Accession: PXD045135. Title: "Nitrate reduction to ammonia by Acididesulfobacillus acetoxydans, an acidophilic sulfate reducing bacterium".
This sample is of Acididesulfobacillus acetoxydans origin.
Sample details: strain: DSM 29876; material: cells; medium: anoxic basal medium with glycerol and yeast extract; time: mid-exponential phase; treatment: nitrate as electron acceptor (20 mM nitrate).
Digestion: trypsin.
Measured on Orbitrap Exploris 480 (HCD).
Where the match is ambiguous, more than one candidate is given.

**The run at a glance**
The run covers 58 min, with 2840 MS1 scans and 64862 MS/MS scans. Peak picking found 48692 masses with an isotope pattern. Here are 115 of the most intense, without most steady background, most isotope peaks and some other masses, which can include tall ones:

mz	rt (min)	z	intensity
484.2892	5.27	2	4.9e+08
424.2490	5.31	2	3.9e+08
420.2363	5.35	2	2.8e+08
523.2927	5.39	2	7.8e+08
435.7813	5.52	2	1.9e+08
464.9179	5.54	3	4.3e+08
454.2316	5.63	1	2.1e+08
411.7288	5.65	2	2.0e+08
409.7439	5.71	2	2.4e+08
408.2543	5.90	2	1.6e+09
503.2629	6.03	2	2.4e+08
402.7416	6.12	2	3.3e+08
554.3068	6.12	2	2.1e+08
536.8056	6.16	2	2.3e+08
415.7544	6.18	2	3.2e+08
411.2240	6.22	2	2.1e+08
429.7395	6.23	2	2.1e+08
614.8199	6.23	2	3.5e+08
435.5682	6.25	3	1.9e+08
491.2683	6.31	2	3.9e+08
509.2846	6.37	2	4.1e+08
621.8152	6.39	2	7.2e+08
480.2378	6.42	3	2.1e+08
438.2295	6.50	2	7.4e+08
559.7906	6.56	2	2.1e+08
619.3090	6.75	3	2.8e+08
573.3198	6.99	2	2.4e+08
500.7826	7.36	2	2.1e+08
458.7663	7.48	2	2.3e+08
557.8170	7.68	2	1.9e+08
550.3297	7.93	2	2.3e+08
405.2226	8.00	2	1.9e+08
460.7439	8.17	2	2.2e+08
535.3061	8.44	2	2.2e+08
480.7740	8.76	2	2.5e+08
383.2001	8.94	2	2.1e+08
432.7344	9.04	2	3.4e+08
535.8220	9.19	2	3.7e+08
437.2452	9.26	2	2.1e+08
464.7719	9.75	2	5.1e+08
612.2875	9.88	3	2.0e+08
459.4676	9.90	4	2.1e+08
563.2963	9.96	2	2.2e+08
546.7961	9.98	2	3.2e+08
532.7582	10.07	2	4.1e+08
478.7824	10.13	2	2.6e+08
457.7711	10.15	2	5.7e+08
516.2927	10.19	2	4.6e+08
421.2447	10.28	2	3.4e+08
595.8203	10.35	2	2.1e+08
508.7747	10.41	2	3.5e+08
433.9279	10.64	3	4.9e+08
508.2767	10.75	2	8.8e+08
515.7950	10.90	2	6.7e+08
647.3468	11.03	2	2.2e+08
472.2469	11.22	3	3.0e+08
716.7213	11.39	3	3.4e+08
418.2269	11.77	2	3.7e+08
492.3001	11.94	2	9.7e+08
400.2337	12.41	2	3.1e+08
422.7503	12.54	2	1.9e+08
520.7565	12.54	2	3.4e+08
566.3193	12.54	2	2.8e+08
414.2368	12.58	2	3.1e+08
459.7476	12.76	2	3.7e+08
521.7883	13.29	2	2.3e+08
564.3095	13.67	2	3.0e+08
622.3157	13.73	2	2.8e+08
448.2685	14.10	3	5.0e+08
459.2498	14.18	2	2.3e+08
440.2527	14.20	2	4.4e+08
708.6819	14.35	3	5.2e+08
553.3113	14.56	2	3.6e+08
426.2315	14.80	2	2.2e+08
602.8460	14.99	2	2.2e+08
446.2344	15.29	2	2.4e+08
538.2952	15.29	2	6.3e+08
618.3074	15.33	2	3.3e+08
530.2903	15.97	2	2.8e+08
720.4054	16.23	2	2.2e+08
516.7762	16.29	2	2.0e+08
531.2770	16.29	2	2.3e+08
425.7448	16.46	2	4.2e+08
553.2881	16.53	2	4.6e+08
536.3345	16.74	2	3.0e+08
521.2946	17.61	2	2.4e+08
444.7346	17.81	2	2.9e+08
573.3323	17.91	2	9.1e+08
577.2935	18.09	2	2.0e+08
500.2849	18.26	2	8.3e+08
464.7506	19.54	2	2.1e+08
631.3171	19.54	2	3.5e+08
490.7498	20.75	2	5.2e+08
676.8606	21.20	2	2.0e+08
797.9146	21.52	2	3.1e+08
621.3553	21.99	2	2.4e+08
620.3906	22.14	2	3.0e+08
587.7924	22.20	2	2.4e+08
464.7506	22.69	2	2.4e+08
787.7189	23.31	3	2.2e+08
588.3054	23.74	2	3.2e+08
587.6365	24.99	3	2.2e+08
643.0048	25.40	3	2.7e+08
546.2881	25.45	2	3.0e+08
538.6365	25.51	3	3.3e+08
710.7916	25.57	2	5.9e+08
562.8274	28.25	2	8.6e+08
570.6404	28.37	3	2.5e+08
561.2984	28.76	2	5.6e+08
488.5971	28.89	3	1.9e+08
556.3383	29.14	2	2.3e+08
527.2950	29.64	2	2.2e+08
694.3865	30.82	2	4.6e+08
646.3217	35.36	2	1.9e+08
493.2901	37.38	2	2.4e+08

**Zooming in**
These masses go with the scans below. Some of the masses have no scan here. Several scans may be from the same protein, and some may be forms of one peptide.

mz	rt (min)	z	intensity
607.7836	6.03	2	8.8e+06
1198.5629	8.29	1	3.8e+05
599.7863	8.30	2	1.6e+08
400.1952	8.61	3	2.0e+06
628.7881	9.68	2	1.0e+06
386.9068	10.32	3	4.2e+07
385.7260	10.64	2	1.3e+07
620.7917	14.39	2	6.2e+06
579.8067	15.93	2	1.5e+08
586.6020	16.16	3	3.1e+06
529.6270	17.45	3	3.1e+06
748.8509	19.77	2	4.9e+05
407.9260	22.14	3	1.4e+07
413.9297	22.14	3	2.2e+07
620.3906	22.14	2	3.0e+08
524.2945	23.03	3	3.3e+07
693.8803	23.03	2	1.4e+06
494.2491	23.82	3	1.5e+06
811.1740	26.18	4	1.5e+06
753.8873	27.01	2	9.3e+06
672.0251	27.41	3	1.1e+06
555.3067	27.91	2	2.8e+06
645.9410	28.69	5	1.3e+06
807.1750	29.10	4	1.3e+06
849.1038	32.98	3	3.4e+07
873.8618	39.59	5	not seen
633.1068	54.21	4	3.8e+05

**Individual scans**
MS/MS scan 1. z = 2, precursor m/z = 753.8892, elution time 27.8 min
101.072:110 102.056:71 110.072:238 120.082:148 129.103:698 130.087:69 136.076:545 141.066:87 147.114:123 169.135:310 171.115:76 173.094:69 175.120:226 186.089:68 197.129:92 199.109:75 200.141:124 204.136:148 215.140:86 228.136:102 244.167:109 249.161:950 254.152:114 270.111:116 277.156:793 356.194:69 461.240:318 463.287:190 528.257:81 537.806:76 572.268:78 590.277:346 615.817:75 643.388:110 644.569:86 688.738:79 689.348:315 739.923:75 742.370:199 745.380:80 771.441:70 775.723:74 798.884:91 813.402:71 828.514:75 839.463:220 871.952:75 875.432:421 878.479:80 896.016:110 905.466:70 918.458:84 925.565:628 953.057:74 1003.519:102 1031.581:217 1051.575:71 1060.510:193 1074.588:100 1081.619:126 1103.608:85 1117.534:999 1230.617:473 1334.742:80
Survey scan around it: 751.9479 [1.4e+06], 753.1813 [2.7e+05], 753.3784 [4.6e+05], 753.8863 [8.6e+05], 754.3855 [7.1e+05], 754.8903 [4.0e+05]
Assignment: LYIGGQWVEGAEGK
Certainty: secure, 99%
Marked peaks: Q immonium at 101.072 | E immonium at 102.056 | y1-H2O at 129.103 | y1-NH3 at 130.087 | Y immonium at 136.076 | y1 at 147.114 | IG internal at 171.115 | GQ internal at 186.089 | y2 at 204.136 | IGG internal at 228.136 | a2 at 249.161 | b2 at 277.156 | IGGQ internal at 356.194 | y5 at 461.240 | y6-H2O at 572.268 | y6 at 590.277 | y12^2+ at 615.817 | y7 at 689.348 | parent-NH3^2+ at 745.380 | y8 at 875.432 | y10 at 1060.510 | y11 at 1117.534 | y12 at 1230.617

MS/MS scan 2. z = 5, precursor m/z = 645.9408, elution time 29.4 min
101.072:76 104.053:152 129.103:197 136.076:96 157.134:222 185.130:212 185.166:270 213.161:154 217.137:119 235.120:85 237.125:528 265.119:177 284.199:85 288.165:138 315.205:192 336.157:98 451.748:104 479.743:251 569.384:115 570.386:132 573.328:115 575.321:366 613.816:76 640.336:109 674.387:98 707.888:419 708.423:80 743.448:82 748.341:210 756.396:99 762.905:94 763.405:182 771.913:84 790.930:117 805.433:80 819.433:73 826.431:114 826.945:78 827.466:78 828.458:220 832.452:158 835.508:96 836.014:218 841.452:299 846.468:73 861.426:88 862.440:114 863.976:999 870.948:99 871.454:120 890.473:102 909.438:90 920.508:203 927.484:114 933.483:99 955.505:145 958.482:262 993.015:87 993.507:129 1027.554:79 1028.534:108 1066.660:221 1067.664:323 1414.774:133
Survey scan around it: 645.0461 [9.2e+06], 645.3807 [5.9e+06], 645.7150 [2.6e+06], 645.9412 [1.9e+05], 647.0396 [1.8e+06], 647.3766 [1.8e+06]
Assignment: LAMIETLDNGKPIRETTGIDVPLSSDHFR
Certainty: uncertain, 60%
Marked peaks: M immonium at 104.053 | a2 at 157.134 | b2 at 185.130 | y8^2+ at 479.743 | y6 at 748.341 | b15-H2O^2+ at 832.452 | b15^2+ at 841.452 | y7 at 861.426 | y8 at 958.482 | b19^2+ at 1027.554
Looks chimeric with: AVLDKMEAQLRPVETPMVPYPAK, charge 4, m/z 646.60; its peaks: b3 at 284.199 | y3 at 315.205 | y5 at 575.321 | y6 at 674.387 | y7 at 805.433

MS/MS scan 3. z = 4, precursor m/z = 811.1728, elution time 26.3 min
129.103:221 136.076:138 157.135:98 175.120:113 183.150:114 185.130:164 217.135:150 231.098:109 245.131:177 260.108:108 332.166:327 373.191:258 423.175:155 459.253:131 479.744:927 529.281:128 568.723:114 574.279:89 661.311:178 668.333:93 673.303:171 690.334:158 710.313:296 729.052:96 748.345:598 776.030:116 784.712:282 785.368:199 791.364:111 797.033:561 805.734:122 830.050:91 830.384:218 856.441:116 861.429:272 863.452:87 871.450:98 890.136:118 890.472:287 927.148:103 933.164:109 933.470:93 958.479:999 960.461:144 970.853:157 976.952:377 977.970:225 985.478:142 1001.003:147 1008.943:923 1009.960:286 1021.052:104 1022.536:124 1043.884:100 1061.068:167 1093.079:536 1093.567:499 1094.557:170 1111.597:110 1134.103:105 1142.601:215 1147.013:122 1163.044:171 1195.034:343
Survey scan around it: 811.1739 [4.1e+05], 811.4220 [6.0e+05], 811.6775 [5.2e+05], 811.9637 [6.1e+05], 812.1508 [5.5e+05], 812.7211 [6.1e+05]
Assignment: LAM(+15.99)IETLDNGKPIRETTGIDVPLSSDHFR
Certainty: probable, 90%
Marked peaks: a2 at 157.135 | y1 at 175.120 | b2 at 185.130 | b3 at 332.166 | y3 at 459.253 | y8^2+ at 479.744 | y9^2+ at 529.281 | y4 at 574.279 | y5 at 661.311 | b20^3+ at 729.052 | y6 at 748.345 | y23^3+ at 856.441 | y7 at 861.429 | b25^3+ at 890.136 | b25^3+ isotope at 890.472 | y25^3+ at 933.164 | y8 at 958.479 | y26^3+ at 970.853 | b20^2+ at 1093.079 | b21-NH3^2+ at 1134.103 | b21^2+ at 1142.601

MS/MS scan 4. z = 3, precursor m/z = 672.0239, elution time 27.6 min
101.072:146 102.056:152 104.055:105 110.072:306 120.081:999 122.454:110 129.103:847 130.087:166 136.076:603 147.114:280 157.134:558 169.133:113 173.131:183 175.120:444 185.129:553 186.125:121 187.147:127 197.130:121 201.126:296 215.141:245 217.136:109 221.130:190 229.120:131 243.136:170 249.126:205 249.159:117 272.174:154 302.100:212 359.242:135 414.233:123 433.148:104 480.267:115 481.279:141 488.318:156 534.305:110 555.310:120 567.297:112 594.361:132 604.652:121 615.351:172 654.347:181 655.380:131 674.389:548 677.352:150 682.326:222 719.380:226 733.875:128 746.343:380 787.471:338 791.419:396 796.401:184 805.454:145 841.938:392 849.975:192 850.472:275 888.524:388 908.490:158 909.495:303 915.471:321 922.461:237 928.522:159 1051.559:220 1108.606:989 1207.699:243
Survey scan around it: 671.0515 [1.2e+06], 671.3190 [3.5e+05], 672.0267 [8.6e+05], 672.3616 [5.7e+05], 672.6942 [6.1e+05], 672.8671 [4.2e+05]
Assignment: LAFTGSTEVGYTIADAAAKK
Certainty: secure, 99%
Marked peaks: E immonium at 102.056 | F immonium at 120.081 | y1-H2O at 129.103 | y1-NH3 at 130.087 | Y immonium at 136.076 | y1 at 147.114 | a2 at 157.134 | b2 at 185.129 | TI-CO internal at 187.147 | TI-H2O internal at 197.130 | EV-CO internal at 201.126 | TI internal at 215.141 | FT-CO internal at 221.130 | EV internal at 229.120 | FT internal at 249.126 | y5 at 488.318 | y7 at 674.389 | y14^2+ at 719.380 | y8 at 787.471 | y16^2+ at 791.419 | y17^2+ at 841.938 | y9 at 888.524 | y18^2+ at 915.471 | y10 at 1051.559 | y11 at 1108.606

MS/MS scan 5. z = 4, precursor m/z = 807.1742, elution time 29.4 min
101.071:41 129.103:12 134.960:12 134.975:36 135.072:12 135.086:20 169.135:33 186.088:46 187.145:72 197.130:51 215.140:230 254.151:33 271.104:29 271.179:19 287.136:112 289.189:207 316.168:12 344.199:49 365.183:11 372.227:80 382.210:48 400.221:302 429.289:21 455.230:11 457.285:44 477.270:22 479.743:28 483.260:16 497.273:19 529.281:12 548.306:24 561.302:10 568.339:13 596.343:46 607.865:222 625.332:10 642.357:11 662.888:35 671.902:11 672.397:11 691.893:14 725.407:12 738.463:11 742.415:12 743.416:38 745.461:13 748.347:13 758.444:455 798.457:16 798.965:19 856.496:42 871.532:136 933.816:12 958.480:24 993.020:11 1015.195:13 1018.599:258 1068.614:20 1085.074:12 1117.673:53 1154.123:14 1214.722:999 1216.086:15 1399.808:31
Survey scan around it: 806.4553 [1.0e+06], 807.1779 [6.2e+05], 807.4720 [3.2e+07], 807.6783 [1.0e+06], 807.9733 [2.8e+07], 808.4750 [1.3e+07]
Against scan 3, this peptide measures about 15.99 Da lighter. Shared peaks include that scan's y6, y8, y8^2+ and y9^2+. Moved by the same mass, divided by the ion's charge: scan 3's b3 to 316.168, b20^2+ to 1085.074.
Assignment: LAMIETLDNGKPIRETTGIDVPLSSDHFR
Certainty: uncertain, 60%
Marked peaks: b3 at 316.168 | y8^2+ at 479.743 | y9^2+ at 529.281 | b15^3+ at 561.302 | y6 at 748.347 | y8 at 958.480 | b20^2+ at 1085.074
Looks chimeric with: LTGQPVFIPLASTAAK, charge 2, m/z 807.47; its peaks: b2 at 215.140 | y3 at 289.189 | b4 at 400.221 | y5 at 477.270 | b5 at 497.273 | y6 at 548.306 | b6 at 596.343 | b7 at 743.416 | y8 at 758.444 | b8 at 856.496 | y9 at 871.532 | y10 at 1018.599 | y11 at 1117.673 | y12 at 1214.722 | y14 at 1399.808

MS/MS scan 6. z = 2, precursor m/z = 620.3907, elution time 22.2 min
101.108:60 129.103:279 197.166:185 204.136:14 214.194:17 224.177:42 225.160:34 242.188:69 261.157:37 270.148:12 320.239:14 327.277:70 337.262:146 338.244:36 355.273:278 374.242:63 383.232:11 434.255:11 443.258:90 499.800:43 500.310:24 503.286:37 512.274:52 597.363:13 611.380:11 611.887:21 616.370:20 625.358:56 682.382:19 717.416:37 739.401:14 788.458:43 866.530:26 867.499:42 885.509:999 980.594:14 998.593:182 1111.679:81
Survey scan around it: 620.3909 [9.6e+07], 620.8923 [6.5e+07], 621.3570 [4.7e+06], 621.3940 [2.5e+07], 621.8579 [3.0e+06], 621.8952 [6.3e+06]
Assignment: KLIPATLELGGK
Certainty: secure, 99%
Marked peaks: a1 at 101.108 | y1-H2O at 129.103 | y2 at 204.136 | a2 at 214.194 | b2-H2O at 224.177 | b2-NH3 at 225.160 | b2 at 242.188 | y3 at 261.157 | PAT internal at 270.148 | a3 at 327.277 | b3-H2O at 337.262 | b3-NH3 at 338.244 | b3 at 355.273 | y4 at 374.242 | IPAT internal at 383.232 | y9-H2O^2+ at 434.255 | y9^2+ at 443.258 | y10^2+ at 499.800 | y5 at 503.286 | PATLE internal at 512.274 | parent-H2O^2+ at 611.380 | y6 at 616.370 | PATLEL internal at 625.358 | y7 at 717.416 | y8 at 788.458 | y9-H2O at 867.499 | y9 at 885.509 | y10 at 998.593 | y11 at 1111.679

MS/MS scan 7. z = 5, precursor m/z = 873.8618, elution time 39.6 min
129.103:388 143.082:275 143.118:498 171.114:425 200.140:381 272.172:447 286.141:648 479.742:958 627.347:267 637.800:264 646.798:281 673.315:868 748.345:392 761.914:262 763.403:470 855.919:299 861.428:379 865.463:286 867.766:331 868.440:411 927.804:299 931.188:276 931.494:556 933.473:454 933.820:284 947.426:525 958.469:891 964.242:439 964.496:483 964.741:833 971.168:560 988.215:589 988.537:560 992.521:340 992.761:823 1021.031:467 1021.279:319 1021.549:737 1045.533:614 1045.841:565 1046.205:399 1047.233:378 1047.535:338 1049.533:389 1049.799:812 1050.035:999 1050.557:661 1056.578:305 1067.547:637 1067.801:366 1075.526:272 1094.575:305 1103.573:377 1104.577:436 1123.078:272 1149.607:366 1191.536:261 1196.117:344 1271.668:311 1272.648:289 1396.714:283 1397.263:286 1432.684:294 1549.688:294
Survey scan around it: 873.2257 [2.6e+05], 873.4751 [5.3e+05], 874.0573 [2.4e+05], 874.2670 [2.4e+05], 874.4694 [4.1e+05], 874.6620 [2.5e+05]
Relative to scan 3, the neutral mass is about 1123.61 Da heavier. Shared peaks include that scan's y6, y7, y8 and y8^2+. Moved by the same mass, divided by the ion's charge: scan 3's b20^3+ to 1103.573 (b31^3+ here).
Assignment: VADLIDANAEKLAMIETLDNGKPIRETTGIDVPLSSDHFR
Certainty: uncertain, 60%
Marked peaks: a2 at 143.118 | b2 at 171.114 | b3 at 286.141 | y8^2+ at 479.742 | b12^2+ at 627.347 | y6 at 748.345 | y7 at 861.428 | b9-H2O at 865.463 | y8 at 958.469 | b31^3+ at 1103.573 | y20-NH3^2+ at 1104.577

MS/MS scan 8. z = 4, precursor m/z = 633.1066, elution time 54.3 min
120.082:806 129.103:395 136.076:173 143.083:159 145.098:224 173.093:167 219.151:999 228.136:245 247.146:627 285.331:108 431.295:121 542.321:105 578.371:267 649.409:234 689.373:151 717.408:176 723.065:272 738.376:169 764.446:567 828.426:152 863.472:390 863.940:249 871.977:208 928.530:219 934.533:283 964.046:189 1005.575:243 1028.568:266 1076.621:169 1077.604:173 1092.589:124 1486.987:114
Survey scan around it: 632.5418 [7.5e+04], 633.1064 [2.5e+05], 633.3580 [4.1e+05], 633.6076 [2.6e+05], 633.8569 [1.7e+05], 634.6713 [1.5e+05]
Assignment: VFVQEAIYDKFLAAAVDAFGKVK
Certainty: secure, 99%
Marked peaks: F immonium at 120.082 | y1-H2O at 129.103 | Y immonium at 136.076 | AA internal at 143.083 | a2 at 219.151 | VQ internal at 228.136 | b2 at 247.146 | y4 at 431.295 | y5 at 578.371 | y6 at 649.409 | y7 at 764.446 | y16-NH3^2+ at 863.472 | y16^2+ at 871.977 | y17^2+ at 928.530 | y9 at 934.533 | y18^2+ at 964.046 | y10 at 1005.575 | y19^2+ at 1028.568 | y11 at 1076.621 | y20^2+ at 1092.589

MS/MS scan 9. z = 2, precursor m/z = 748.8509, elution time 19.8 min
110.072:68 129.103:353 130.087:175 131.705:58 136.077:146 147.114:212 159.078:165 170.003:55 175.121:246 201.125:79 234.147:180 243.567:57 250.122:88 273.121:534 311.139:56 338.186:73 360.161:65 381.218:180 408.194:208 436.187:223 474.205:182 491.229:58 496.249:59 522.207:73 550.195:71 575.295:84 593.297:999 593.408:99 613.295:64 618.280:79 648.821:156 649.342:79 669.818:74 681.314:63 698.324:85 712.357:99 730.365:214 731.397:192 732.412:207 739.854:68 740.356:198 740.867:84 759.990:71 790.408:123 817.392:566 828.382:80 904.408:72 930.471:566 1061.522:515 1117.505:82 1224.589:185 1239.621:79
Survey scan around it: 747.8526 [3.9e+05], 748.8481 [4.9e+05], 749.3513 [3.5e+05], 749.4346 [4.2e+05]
Assignment: TGNYMLSHPDFSK
Certainty: secure, 99%
Marked peaks: H immonium at 110.072 | y1-H2O at 129.103 | y1-NH3 at 130.087 | Y immonium at 136.077 | y1 at 147.114 | b2 at 159.078 | LS internal at 201.125 | y2 at 234.147 | b3 at 273.121 | LSH internal at 338.186 | PDF internal at 360.161 | y3 at 381.218 | a4 at 408.194 | b4 at 436.187 | y4 at 496.249 | y5-H2O at 575.295 | y5 at 593.297 | y11^2+ at 669.818 | y12^2+ at 698.324 | y6-H2O at 712.357 | y6 at 730.365 | parent-H2O^2+ at 739.854 | y7 at 817.392 | b8 at 904.408 | y8 at 930.471 | y9 at 1061.522 | y10 at 1224.589

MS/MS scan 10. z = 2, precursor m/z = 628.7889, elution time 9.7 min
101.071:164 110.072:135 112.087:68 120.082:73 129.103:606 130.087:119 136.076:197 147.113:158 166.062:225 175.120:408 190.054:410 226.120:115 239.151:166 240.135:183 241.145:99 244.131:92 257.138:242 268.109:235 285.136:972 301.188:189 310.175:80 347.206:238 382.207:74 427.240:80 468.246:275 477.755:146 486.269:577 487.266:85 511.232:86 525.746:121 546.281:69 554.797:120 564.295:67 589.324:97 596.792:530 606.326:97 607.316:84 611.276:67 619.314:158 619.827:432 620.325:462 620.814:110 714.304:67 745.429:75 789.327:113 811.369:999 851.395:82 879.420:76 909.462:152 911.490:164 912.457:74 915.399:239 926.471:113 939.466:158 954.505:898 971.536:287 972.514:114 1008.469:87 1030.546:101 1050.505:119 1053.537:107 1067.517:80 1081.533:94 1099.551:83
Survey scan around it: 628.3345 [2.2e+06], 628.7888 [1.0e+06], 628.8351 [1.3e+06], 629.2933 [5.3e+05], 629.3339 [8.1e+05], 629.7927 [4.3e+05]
Assignment: (+42.01)-M(+15.99)QKPMDASYK
Certainty: secure, 99%
Marked peaks: Q immonium at 101.071 | y1-H2O at 129.103 | y1-NH3 at 130.087 | Y immonium at 136.076 | y1 at 147.113 | b1 at 190.054 | y2 at 310.175 | b3-CH4SO at 382.207 | y4 at 468.246 | y9-NH3^2+ at 525.746 | parent-CH4SO^2+ at 596.792 | y6 at 714.304 | b6 at 789.327 | y7 at 811.369 | y8 at 939.466 | y9-NH3 at 1050.505 | y9 at 1067.517

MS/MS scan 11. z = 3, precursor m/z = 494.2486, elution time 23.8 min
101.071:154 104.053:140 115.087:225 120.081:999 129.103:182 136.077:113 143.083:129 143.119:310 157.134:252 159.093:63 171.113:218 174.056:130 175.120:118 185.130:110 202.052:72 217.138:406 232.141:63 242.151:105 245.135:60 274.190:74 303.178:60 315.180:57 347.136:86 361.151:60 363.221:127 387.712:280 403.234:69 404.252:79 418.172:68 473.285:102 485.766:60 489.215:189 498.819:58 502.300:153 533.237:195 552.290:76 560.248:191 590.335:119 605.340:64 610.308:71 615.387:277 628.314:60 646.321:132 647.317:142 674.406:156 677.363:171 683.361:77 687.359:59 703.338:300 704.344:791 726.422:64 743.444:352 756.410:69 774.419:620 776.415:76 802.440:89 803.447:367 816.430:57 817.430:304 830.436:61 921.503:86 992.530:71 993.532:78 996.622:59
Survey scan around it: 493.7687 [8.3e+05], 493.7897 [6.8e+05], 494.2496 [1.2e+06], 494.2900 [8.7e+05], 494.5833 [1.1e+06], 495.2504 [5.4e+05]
Assignment: AAW(+31.99)QAFPSWKEK
Certainty: probable, 90%
Marked peaks: Q immonium at 101.071 | a2 at 115.087 | F immonium at 120.081 | y1-H2O at 129.103 | b2 at 143.083 | W immonium at 159.093 | b3 at 361.151 | y6^2+ at 387.712 | y3 at 404.252 | AW(+31.99)Q internal at 418.172 | b4 at 489.215 | y9-NH3^2+ at 552.290 | b5 at 560.248 | y4 at 590.335 | PSWKE internal at 628.314 | y5 at 677.363 | y6-H2O at 756.410 | y6 at 774.419 | y8 at 992.530 | y8 isotope at 993.532

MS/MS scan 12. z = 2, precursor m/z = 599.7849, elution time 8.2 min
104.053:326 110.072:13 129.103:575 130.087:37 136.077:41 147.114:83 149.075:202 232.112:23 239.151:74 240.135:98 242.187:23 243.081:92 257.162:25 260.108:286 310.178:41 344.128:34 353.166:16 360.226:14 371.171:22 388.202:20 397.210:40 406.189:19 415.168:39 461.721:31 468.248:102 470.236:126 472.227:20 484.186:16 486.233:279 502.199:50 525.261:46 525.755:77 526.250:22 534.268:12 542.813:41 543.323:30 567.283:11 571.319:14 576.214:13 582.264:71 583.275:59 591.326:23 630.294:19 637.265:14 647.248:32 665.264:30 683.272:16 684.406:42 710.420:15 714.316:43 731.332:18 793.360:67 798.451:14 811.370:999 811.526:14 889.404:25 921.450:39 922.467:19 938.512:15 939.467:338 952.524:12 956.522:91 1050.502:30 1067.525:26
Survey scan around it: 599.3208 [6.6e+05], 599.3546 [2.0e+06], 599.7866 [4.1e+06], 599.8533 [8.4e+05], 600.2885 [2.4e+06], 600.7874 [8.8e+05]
Compared with scan 10, the neutral mass is about 58.01 Da lighter. Recurring here: scan 10's y1, y2, y4, y6, y7, y8 and y9. Moved by the same mass: scan 10's b6 to 731.332.
Assignment: MQKPMDASYK
Certainty: secure, 99%
Marked peaks: M immonium at 104.053 | y1-H2O at 129.103 | y1-NH3 at 130.087 | Y immonium at 136.077 | y1 at 147.114 | a2 at 232.112 | b2-NH3 at 243.081 | QK internal at 257.162 | b2 at 260.108 | y2 at 310.178 | PMD internal at 344.128 | b3 at 388.202 | y3 at 397.210 | y7^2+ at 406.189 | PMDA internal at 415.168 | y8-NH3^2+ at 461.721 | y4 at 468.248 | y8^2+ at 470.236 | KPMD internal at 472.227 | PMDAS internal at 502.199 | y9-H2O^2+ at 525.261 | y9-NH3^2+ at 525.755 | y9^2+ at 534.268 | y5 at 583.275 | PMDASY internal at 665.264 | y6 at 714.316 | b6 at 731.332 | y7-H2O at 793.360 | y7 at 811.370 | b8 at 889.404 | y8-H2O at 921.450 | y8 at 939.467 | y9-NH3 at 1050.502 | y9 at 1067.525
Looks chimeric with: LKGTNPNINVK, charge 2, m/z 599.35; its peaks: b2 at 242.187 | y3 at 360.226 | y6 at 684.406 | y7 at 798.451 | b9 at 952.524 | y9 at 956.522

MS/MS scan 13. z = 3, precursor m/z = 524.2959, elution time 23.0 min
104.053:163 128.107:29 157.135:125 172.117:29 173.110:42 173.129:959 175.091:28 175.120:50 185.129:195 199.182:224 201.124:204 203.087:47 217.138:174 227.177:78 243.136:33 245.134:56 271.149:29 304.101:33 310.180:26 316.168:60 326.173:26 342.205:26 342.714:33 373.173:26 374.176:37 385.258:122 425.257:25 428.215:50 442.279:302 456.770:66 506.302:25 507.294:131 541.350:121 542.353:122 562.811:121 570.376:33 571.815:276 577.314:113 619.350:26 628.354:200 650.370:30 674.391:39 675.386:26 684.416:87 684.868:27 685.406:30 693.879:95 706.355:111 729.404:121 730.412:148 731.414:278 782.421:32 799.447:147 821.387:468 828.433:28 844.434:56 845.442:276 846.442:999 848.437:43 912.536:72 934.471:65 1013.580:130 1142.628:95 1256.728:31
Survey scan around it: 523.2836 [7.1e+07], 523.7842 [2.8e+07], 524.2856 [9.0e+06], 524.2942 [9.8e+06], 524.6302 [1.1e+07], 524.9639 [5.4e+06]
Assignment: LAMIETLDNGKPIR
Certainty: probable, 95%
Marked peaks: M immonium at 104.053 | a2 at 157.135 | y1 at 175.120 | b2 at 185.129 | b3 at 316.168 | y6^2+ at 342.714 | MIE internal at 374.176 | y3 at 385.258 | y8^2+ at 456.770 | y9^2+ at 507.294 | y10-H2O^2+ at 562.811 | y5 at 570.376 | y10^2+ at 571.815 | y11-H2O^2+ at 619.350 | y11^2+ at 628.354 | y6 at 684.416 | y12-H2O^2+ at 684.868 | y12^2+ at 693.879 | y13^2+ at 729.404 | y7-NH3 at 782.421 | y7 at 799.447 | y8 at 912.536 | y9 at 1013.580 | y10 at 1142.628
Looks chimeric with: LLDEGMLTR, charge 2, m/z 524.28; its peaks: b2 at 227.177 | b3 at 342.205 | y5 at 577.314 | y6 at 706.355 | y7 at 821.387 | y8 at 934.471

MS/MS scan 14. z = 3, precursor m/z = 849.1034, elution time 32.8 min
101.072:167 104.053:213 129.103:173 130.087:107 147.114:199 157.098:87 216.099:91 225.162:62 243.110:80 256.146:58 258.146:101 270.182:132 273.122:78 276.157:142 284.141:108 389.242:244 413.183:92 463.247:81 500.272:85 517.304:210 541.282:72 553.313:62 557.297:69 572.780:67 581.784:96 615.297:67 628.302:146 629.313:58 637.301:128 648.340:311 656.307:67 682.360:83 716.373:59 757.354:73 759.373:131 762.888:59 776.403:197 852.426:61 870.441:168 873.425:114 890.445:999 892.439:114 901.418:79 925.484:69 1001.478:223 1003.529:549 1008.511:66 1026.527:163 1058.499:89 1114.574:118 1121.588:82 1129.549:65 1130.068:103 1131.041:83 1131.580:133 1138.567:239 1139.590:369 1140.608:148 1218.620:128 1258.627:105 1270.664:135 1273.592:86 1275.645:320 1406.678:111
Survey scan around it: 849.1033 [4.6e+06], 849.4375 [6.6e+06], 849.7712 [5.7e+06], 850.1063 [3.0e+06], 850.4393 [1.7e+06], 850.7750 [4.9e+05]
Assignment: VGLPWEKDTLMGSQINQMQLEK
Certainty: secure, 99%
Marked peaks: Q immonium at 101.072 | M immonium at 104.053 | a2 at 129.103 | y1-NH3 at 130.087 | y1 at 147.114 | b2 at 157.098 | SQ internal at 216.099 | NQ internal at 243.110 | PW-CO internal at 256.146 | y2-H2O at 258.146 | b3 at 270.182 | GSQ internal at 273.122 | y2 at 276.157 | PW internal at 284.141 | y3 at 389.242 | PWE internal at 413.183 | b8^2+ at 463.247 | y4-NH3 at 500.272 | y4 at 517.304 | PWEK internal at 541.282 | b5 at 553.313 | y9-H2O^2+ at 557.297 | y11-H2O^2+ at 629.313 | y5 at 648.340 | PWEKD internal at 656.307 | b6 at 682.360 | PWEKDT internal at 757.354 | y6-NH3 at 759.373 | b14-H2O^2+ at 762.888 | y6 at 776.403 | y7-NH3 at 873.425 | y7 at 890.445 | b8 at 925.484 | y8 at 1003.529 | b9-H2O at 1008.511 | b9 at 1026.527 | y9-NH3 at 1114.574 | b10-H2O at 1121.588 | y19-H2O^2+ at 1129.549 | y19-NH3^2+ at 1130.068 | y9 at 1131.580 | y19^2+ at 1138.567 | y10 at 1218.620 | y11-NH3 at 1258.627 | b11 at 1270.664 | y11 at 1275.645 | y12 at 1406.678

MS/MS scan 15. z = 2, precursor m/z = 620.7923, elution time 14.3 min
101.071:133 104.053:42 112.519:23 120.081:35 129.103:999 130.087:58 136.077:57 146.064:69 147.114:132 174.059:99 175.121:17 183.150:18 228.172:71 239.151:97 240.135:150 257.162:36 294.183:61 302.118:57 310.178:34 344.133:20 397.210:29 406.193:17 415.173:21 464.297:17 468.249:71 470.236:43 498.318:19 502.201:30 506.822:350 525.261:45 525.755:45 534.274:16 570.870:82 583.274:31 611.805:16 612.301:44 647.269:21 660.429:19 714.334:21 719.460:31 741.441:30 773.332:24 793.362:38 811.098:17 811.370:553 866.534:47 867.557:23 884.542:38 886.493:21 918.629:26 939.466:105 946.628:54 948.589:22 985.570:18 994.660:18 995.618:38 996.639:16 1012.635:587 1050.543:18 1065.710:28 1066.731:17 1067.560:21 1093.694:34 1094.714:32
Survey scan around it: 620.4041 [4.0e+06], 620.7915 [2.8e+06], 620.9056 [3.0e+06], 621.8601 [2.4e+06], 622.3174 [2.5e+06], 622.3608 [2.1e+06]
Compared with scan 10, the neutral mass is about 15.99 Da lighter. The peaks in common include that scan's y1, y2, y4, y7 and y8. Moved by the same mass: scan 10's b1 to 174.059, b6 to 773.332.
Assignment: (+42.01)-MQKPMDASYK
Certainty: secure, 99%
Marked peaks: Q immonium at 101.071 | M immonium at 104.053 | y1-H2O at 129.103 | y1-NH3 at 130.087 | Y immonium at 136.077 | a1 at 146.064 | y1 at 147.114 | b1 at 174.059 | b2 at 302.118 | y2 at 310.178 | y3 at 397.210 | y7^2+ at 406.193 | y4 at 468.249 | y8^2+ at 470.236 | PMDAS internal at 502.201 | y9-H2O^2+ at 525.261 | y9-NH3^2+ at 525.755 | y5 at 583.274 | b6 at 773.332 | y7-H2O at 793.362 | y7 at 811.370 | y8 at 939.466

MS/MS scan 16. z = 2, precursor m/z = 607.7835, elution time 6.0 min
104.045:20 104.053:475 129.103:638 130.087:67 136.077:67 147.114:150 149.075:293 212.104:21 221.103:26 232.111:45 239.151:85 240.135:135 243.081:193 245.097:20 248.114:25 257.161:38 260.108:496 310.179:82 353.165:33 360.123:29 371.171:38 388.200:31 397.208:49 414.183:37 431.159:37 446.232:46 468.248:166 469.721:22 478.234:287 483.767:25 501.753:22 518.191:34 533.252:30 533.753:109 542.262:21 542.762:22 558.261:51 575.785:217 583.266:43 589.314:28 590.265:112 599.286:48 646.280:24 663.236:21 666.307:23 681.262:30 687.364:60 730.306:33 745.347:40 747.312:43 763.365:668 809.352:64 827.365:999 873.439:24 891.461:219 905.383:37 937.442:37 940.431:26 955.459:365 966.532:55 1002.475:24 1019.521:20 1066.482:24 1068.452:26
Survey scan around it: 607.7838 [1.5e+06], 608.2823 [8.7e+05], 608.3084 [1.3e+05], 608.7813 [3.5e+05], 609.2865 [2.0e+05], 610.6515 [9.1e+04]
Relative to scan 12, the neutral mass is about 16.00 Da heavier. The peaks in common include scan 12's b2, b3, y1, y2, y3, y4 and y5. Moved by the same mass, divided by the ion's charge: scan 12's b6 to 747.312, b8 to 905.383, y6 to 730.306, y7 to 827.365, y7^2+ to 414.183.
Assignment: MQKPM(+15.99)DASYK
Certainty: secure, 99%
Marked peaks: M immonium at 104.053 | y1-H2O at 129.103 | y1-NH3 at 130.087 | Y immonium at 136.077 | y1 at 147.114 | a2 at 232.111 | b2-NH3 at 243.081 | PM(+15.99) internal at 245.097 | QK internal at 257.161 | b2 at 260.108 | y2 at 310.179 | PM(+15.99)D internal at 360.123 | b3-NH3 at 371.171 | b3 at 388.200 | y3 at 397.208 | y7^2+ at 414.183 | PM(+15.99)DA internal at 431.159 | y8-CH4SO^2+ at 446.232 | y4 at 468.248 | y8-NH3^2+ at 469.721 | y8^2+ at 478.234 | PM(+15.99)DAS internal at 518.191 | y9-H2O^2+ at 533.252 | y9-NH3^2+ at 533.753 | y9^2+ at 542.262 | y9^2+ isotope at 542.762 | parent-CH4SO^2+ at 575.785 | y5 at 583.266 | y6-CH4SO at 666.307 | PM(+15.99)DASY internal at 681.262 | y6 at 730.306 | b6 at 747.312 | y7-CH4SO at 763.365 | y7-H2O at 809.352 | y7 at 827.365 | y8-CH4SO at 891.461 | b8 at 905.383 | y8-H2O at 937.442 | y8 at 955.459 | y9-CH4SO at 1019.521 | y9-NH3 at 1066.482 | b9 at 1068.452

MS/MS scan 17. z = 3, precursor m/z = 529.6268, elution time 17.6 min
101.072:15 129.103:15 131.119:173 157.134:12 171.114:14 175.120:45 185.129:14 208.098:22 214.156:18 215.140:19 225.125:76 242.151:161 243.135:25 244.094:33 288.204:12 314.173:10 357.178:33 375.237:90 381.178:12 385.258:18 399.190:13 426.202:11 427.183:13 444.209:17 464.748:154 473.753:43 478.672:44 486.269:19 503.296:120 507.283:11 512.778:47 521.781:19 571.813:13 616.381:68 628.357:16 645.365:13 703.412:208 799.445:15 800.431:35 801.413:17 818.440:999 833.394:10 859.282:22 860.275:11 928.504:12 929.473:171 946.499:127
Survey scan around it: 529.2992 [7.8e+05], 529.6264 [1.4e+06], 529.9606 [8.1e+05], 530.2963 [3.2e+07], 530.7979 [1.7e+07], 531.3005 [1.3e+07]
Compared with scan 13, the neutral mass is about 15.99 Da heavier. The peaks in common include that scan's b2, y1, y3, y7, y10^2+ and y11^2+.
Assignment: LAM(+15.99)IETLDNGKPIR
Certainty: probable, 90%
Marked peaks: a2 at 157.134 | y1 at 175.120 | b2 at 185.129 | y2 at 288.204 | y3 at 385.258 | y10^2+ at 571.813 | y11^2+ at 628.357 | y7 at 799.445

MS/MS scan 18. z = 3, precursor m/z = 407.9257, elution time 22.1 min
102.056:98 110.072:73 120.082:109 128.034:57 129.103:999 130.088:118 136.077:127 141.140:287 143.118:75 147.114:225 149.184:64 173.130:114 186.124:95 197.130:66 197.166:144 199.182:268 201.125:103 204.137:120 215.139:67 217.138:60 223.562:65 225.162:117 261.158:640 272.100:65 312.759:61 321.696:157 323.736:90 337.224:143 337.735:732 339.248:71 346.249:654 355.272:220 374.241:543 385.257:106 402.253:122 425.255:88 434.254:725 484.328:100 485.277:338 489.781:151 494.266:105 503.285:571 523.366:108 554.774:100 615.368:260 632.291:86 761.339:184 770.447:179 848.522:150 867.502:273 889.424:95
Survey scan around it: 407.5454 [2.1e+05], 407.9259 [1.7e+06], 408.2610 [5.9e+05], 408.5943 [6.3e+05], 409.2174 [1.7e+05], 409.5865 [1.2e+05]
Against scan 6, this peptide measures about 18.01 Da lighter. Recurring here: scan 6's b3, y2, y3, y4 and y5. Moved by the same mass, divided by the ion's charge: that scan's y8 to 770.447, y9 to 867.502, y9^2+ to 434.254.
Assignment: KLIPAT(-18.01)LELGGK
Certainty: probable, 85%
Marked peaks: E immonium at 102.056 | y1-H2O at 129.103 | y1-NH3 at 130.088 | y1 at 147.114 | y2-H2O at 186.124 | T(-18.01)L internal at 197.130 | y2 at 204.137 | b2-NH3 at 225.162 | y3 at 261.158 | b3 at 355.272 | y4 at 374.241 | parent-NH3^3+ at 402.253 | y9-H2O^2+ at 425.255 | y9^2+ at 434.254 | y5-H2O at 485.277 | PAT(-18.01)LE internal at 494.266 | y5 at 503.285 | b5 at 523.366 | y8 at 770.447 | b8 at 848.522 | y9 at 867.502

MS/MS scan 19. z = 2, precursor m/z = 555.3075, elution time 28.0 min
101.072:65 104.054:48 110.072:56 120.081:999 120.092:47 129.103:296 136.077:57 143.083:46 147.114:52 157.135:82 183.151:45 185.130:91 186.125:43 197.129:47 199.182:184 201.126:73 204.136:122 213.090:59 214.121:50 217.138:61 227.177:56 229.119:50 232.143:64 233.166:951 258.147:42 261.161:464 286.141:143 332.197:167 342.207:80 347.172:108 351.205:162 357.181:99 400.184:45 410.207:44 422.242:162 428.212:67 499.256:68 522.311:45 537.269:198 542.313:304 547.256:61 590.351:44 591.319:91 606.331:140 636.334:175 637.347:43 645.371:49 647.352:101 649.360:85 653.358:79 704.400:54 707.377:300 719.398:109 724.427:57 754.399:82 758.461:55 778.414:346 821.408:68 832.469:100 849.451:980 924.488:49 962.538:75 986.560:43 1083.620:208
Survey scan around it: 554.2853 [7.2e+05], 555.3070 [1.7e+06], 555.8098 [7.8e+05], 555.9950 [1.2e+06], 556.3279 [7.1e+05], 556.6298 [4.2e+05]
Assignment: FLAAAVDAFGK
Certainty: secure, 99%
Marked peaks: F immonium at 120.081 | y1-H2O at 129.103 | AA internal at 143.083 | y1 at 147.114 | LA-CO internal at 157.135 | LA internal at 185.130 | y2-H2O at 186.125 | y2 at 204.136 | AAA internal at 214.121 | a2 at 233.166 | b2 at 261.161 | AVD internal at 286.141 | b3 at 332.197 | y3 at 351.205 | AAVD internal at 357.181 | y4 at 422.242 | y5 at 537.269 | y6 at 636.334 | y7 at 707.377 | y8 at 778.414 | y9 at 849.451 | y10 at 962.538
Looks chimeric with: LLDLGAPDIIVRNEK, charge 3, m/z 555.99; its peaks: b2 at 227.177 | b3 at 342.207 | y5 at 645.371 | y6 at 758.461 | y9 at 1083.620

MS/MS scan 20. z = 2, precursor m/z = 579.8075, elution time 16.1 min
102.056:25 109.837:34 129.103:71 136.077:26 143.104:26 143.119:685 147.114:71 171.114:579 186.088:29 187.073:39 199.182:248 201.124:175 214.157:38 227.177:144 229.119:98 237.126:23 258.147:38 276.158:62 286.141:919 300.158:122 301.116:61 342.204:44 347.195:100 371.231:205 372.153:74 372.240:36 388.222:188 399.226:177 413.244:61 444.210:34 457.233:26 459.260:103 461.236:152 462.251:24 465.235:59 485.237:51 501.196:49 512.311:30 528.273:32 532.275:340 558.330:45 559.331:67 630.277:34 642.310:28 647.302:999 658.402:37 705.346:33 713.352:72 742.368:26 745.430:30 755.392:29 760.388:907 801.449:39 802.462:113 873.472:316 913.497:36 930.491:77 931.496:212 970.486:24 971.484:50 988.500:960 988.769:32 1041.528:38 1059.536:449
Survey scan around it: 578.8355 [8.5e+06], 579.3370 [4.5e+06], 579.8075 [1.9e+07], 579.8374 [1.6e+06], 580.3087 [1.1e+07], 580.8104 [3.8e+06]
Assignment: VADLIDANAEK
Certainty: secure, 99%
Marked peaks: E immonium at 102.056 | y1-H2O at 129.103 | a2 at 143.119 | y1 at 147.114 | b2 at 171.114 | AN internal at 186.088 | AD internal at 187.073 | DL-CO internal at 201.124 | DL internal at 229.119 | a3 at 258.147 | y2 at 276.158 | b3 at 286.141 | ADL internal at 300.158 | DAN internal at 301.116 | DLI internal at 342.204 | y3 at 347.195 | a4 at 371.231 | DANA internal at 372.153 | b4 at 399.226 | y4-NH3 at 444.210 | DLID internal at 457.233 | y4 at 461.236 | b5 at 512.311 | y5 at 532.275 | y6-NH3 at 630.277 | y6 at 647.302 | y7 at 760.388 | y8 at 873.472 | y9-H2O at 970.486 | y9 at 988.500 | y10-H2O at 1041.528 | y10 at 1059.536
Looks chimeric with: LLEGSVVAPGSK, charge 2, m/z 578.84; its peaks: b2 at 227.177 | y4 at 388.222 | b4 at 413.244 | y5 at 459.260 | y6 at 558.330 | y9 at 801.449 | y10 at 930.491

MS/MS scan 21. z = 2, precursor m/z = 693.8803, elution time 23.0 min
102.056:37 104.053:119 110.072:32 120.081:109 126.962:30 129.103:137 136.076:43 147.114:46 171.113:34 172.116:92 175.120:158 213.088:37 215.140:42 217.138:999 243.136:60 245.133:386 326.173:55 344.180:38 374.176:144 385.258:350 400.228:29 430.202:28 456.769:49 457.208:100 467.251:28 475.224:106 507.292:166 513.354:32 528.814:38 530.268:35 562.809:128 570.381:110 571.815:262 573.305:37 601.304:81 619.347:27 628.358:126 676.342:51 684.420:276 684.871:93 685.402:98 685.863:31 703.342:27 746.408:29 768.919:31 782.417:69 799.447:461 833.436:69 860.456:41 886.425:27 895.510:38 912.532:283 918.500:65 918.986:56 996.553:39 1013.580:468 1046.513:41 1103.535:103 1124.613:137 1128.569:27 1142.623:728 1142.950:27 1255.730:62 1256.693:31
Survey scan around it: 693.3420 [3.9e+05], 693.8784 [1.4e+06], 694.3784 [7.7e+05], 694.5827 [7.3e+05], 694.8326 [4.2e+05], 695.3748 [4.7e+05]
Relative to scan 13, this peptide measures about 184.12 Da lighter. Recurring here: scan 13's y7, y8, y8^2+, y9, y9^2+, y10, y10^2+ and y11^2+.
Assignment: MIETLDNGKPIR
Certainty: secure, 99%
Marked peaks: E immonium at 102.056 | M immonium at 104.053 | y1 at 175.120 | TL internal at 215.140 | a2 at 217.138 | IE internal at 243.136 | b2 at 245.133 | b3 at 374.176 | y3 at 385.258 | y7^2+ at 400.228 | y8^2+ at 456.769 | b4 at 475.224 | y9^2+ at 507.292 | y4 at 513.354 | y10-H2O^2+ at 562.809 | y5 at 570.381 | y10^2+ at 571.815 | y11-H2O^2+ at 619.347 | y11^2+ at 628.358 | y6 at 684.420 | parent-H2O^2+ at 684.871 | b6 at 703.342 | y7-NH3 at 782.417 | y7 at 799.447 | y8-NH3 at 895.510 | y8 at 912.532 | y9-NH3 at 996.553 | y9 at 1013.580 | y10-H2O at 1124.613 | y10 at 1142.623

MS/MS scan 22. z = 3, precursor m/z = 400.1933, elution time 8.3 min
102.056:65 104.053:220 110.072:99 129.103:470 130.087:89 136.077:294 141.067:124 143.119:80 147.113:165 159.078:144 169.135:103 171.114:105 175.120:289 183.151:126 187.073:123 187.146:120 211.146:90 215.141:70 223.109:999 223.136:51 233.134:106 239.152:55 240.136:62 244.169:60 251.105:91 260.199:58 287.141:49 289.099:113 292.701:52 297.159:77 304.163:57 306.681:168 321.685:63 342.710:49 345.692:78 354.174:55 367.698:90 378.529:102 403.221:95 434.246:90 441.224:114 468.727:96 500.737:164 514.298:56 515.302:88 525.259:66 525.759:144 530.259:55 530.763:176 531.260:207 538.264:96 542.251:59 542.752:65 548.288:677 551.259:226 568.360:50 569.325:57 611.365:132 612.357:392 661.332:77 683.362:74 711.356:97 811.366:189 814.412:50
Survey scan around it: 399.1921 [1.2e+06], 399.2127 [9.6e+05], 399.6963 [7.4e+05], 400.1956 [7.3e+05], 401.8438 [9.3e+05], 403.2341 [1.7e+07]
Assignment: MQKPMDASYK
Certainty: uncertain, 60%
Marked peaks: M immonium at 104.053 | y1-H2O at 129.103 | y1-NH3 at 130.087 | Y immonium at 136.077 | y1 at 147.113 | y9-H2O^2+ at 525.259 | y9-NH3^2+ at 525.759 | y7 at 811.366

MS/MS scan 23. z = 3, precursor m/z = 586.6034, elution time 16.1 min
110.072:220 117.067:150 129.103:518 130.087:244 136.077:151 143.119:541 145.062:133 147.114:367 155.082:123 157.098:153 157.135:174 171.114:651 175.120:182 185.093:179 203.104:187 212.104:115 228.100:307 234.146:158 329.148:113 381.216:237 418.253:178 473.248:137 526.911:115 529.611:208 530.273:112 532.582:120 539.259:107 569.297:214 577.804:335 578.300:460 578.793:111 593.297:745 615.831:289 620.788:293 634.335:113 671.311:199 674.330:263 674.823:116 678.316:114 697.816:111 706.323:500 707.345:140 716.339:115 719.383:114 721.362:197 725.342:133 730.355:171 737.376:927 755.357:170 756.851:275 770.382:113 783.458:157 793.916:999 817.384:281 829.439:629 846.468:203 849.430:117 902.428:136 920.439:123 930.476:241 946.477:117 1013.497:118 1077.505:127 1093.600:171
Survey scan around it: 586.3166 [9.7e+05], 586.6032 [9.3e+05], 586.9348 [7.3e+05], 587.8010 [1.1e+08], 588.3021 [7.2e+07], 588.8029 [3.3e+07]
Compared with scan 9, this peptide measures about 261.10 Da heavier. Recurring here: that scan's y1, y2, y3, y5, y6, y7 and y8.
Assignment: GSTTGNYM(+15.99)LSHPDFSK
Certainty: secure, 99%
Marked peaks: H immonium at 110.072 | a2 at 117.067 | y1-H2O at 129.103 | y1-NH3 at 130.087 | Y immonium at 136.077 | b2 at 145.062 | y1 at 147.114 | b3-H2O at 228.100 | y2 at 234.146 | b4-H2O at 329.148 | y3 at 381.216 | y9^2+ at 539.259 | y5 at 593.297 | y10^2+ at 620.788 | y12-NH3^2+ at 697.816 | y12^2+ at 706.323 | y6 at 730.355 | y13^2+ at 756.851 | y7 at 817.384 | y8 at 930.476 | y9 at 1077.505

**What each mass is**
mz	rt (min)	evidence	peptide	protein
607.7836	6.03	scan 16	MQKPM(+15.99)DASYK	Aldehyde dehydrogenase B (A0A8S0WW96)
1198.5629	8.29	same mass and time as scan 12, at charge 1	MQKPMDASYK	Aldehyde dehydrogenase B (A0A8S0WW96)
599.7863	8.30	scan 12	MQKPMDASYK	Aldehyde dehydrogenase B (A0A8S0WW96)
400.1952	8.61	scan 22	MQKPMDASYK (uncertain)	Aldehyde dehydrogenase B (A0A8S0WW96), if the peptide is right
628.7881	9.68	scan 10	(+42.01)-M(+15.99)QKPMDASYK	Aldehyde dehydrogenase B (A0A8S0WW96)
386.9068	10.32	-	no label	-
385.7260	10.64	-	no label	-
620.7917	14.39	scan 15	(+42.01)-MQKPMDASYK	Aldehyde dehydrogenase B (A0A8S0WW96)
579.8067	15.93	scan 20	VADLIDANAEK	Aldehyde dehydrogenase B (A0A8S0WW96)
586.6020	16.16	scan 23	GSTTGNYM(+15.99)LSHPDFSK	Aldehyde dehydrogenase B (A0A8S0WW96)
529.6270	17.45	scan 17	LAM(+15.99)IETLDNGKPIR	Aldehyde dehydrogenase B (A0A8S0WW96)
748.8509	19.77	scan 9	TGNYMLSHPDFSK	Aldehyde dehydrogenase B (A0A8S0WW96)
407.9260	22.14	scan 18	KLIPAT(-18.01)LELGGK	Aldehyde dehydrogenase B (A0A8S0WW96)
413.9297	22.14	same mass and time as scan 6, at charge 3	KLIPATLELGGK	Aldehyde dehydrogenase B (A0A8S0WW96)
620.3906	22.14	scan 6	KLIPATLELGGK	Aldehyde dehydrogenase B (A0A8S0WW96)
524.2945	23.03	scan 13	LAMIETLDNGKPIR	Aldehyde dehydrogenase B (A0A8S0WW96)
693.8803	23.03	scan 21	MIETLDNGKPIR	Aldehyde dehydrogenase B (A0A8S0WW96)
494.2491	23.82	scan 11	AAW(+31.99)QAFPSWKEK	Aldehyde dehydrogenase B (A0A8S0WW96)
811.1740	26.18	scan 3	LAM(+15.99)IETLDNGKPIRETTGIDVPLSSDHFR	Aldehyde dehydrogenase B (A0A8S0WW96)
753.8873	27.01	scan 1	LYIGGQWVEGAEGK	Aldehyde dehydrogenase B (A0A8S0WW96)
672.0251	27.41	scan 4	LAFTGSTEVGYTIADAAAKK	Aldehyde dehydrogenase B (A0A8S0WW96)
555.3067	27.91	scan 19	FLAAAVDAFGK	Aldehyde dehydrogenase B (A0A8S0WW96)
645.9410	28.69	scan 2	LAMIETLDNGKPIRETTGIDVPLSSDHFR (uncertain)	Aldehyde dehydrogenase B (A0A8S0WW96), if the peptide is right
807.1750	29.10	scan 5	LAMIETLDNGKPIRETTGIDVPLSSDHFR (uncertain)	Aldehyde dehydrogenase B (A0A8S0WW96), if the peptide is right
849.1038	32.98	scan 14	VGLPWEKDTLMGSQINQMQLEK	Aldehyde dehydrogenase B (A0A8S0WW96)
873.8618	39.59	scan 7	VADLIDANAEKLAMIETLDNGKPIRETTGIDVPLSSDHFR (uncertain)	Aldehyde dehydrogenase B (A0A8S0WW96), if the peptide is right
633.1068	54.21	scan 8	VFVQEAIYDKFLAAAVDAFGKVK	Aldehyde dehydrogenase B (A0A8S0WW96)

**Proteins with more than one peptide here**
- Scans 1, 3, 4, 6, 8, 9, 10, 11, 12, 13, 14, 15, 16, 17, 18, 19, 20, 21 and 23: 14 peptides of Aldehyde dehydrogenase B (DEACI_0771, A0A8S0WW96). These scans cover residues 1-24, 54-65, 77-116, 210-256 and 292-336 of its 491 residues. Scans 2, 5, 7 and 22 may belong here too.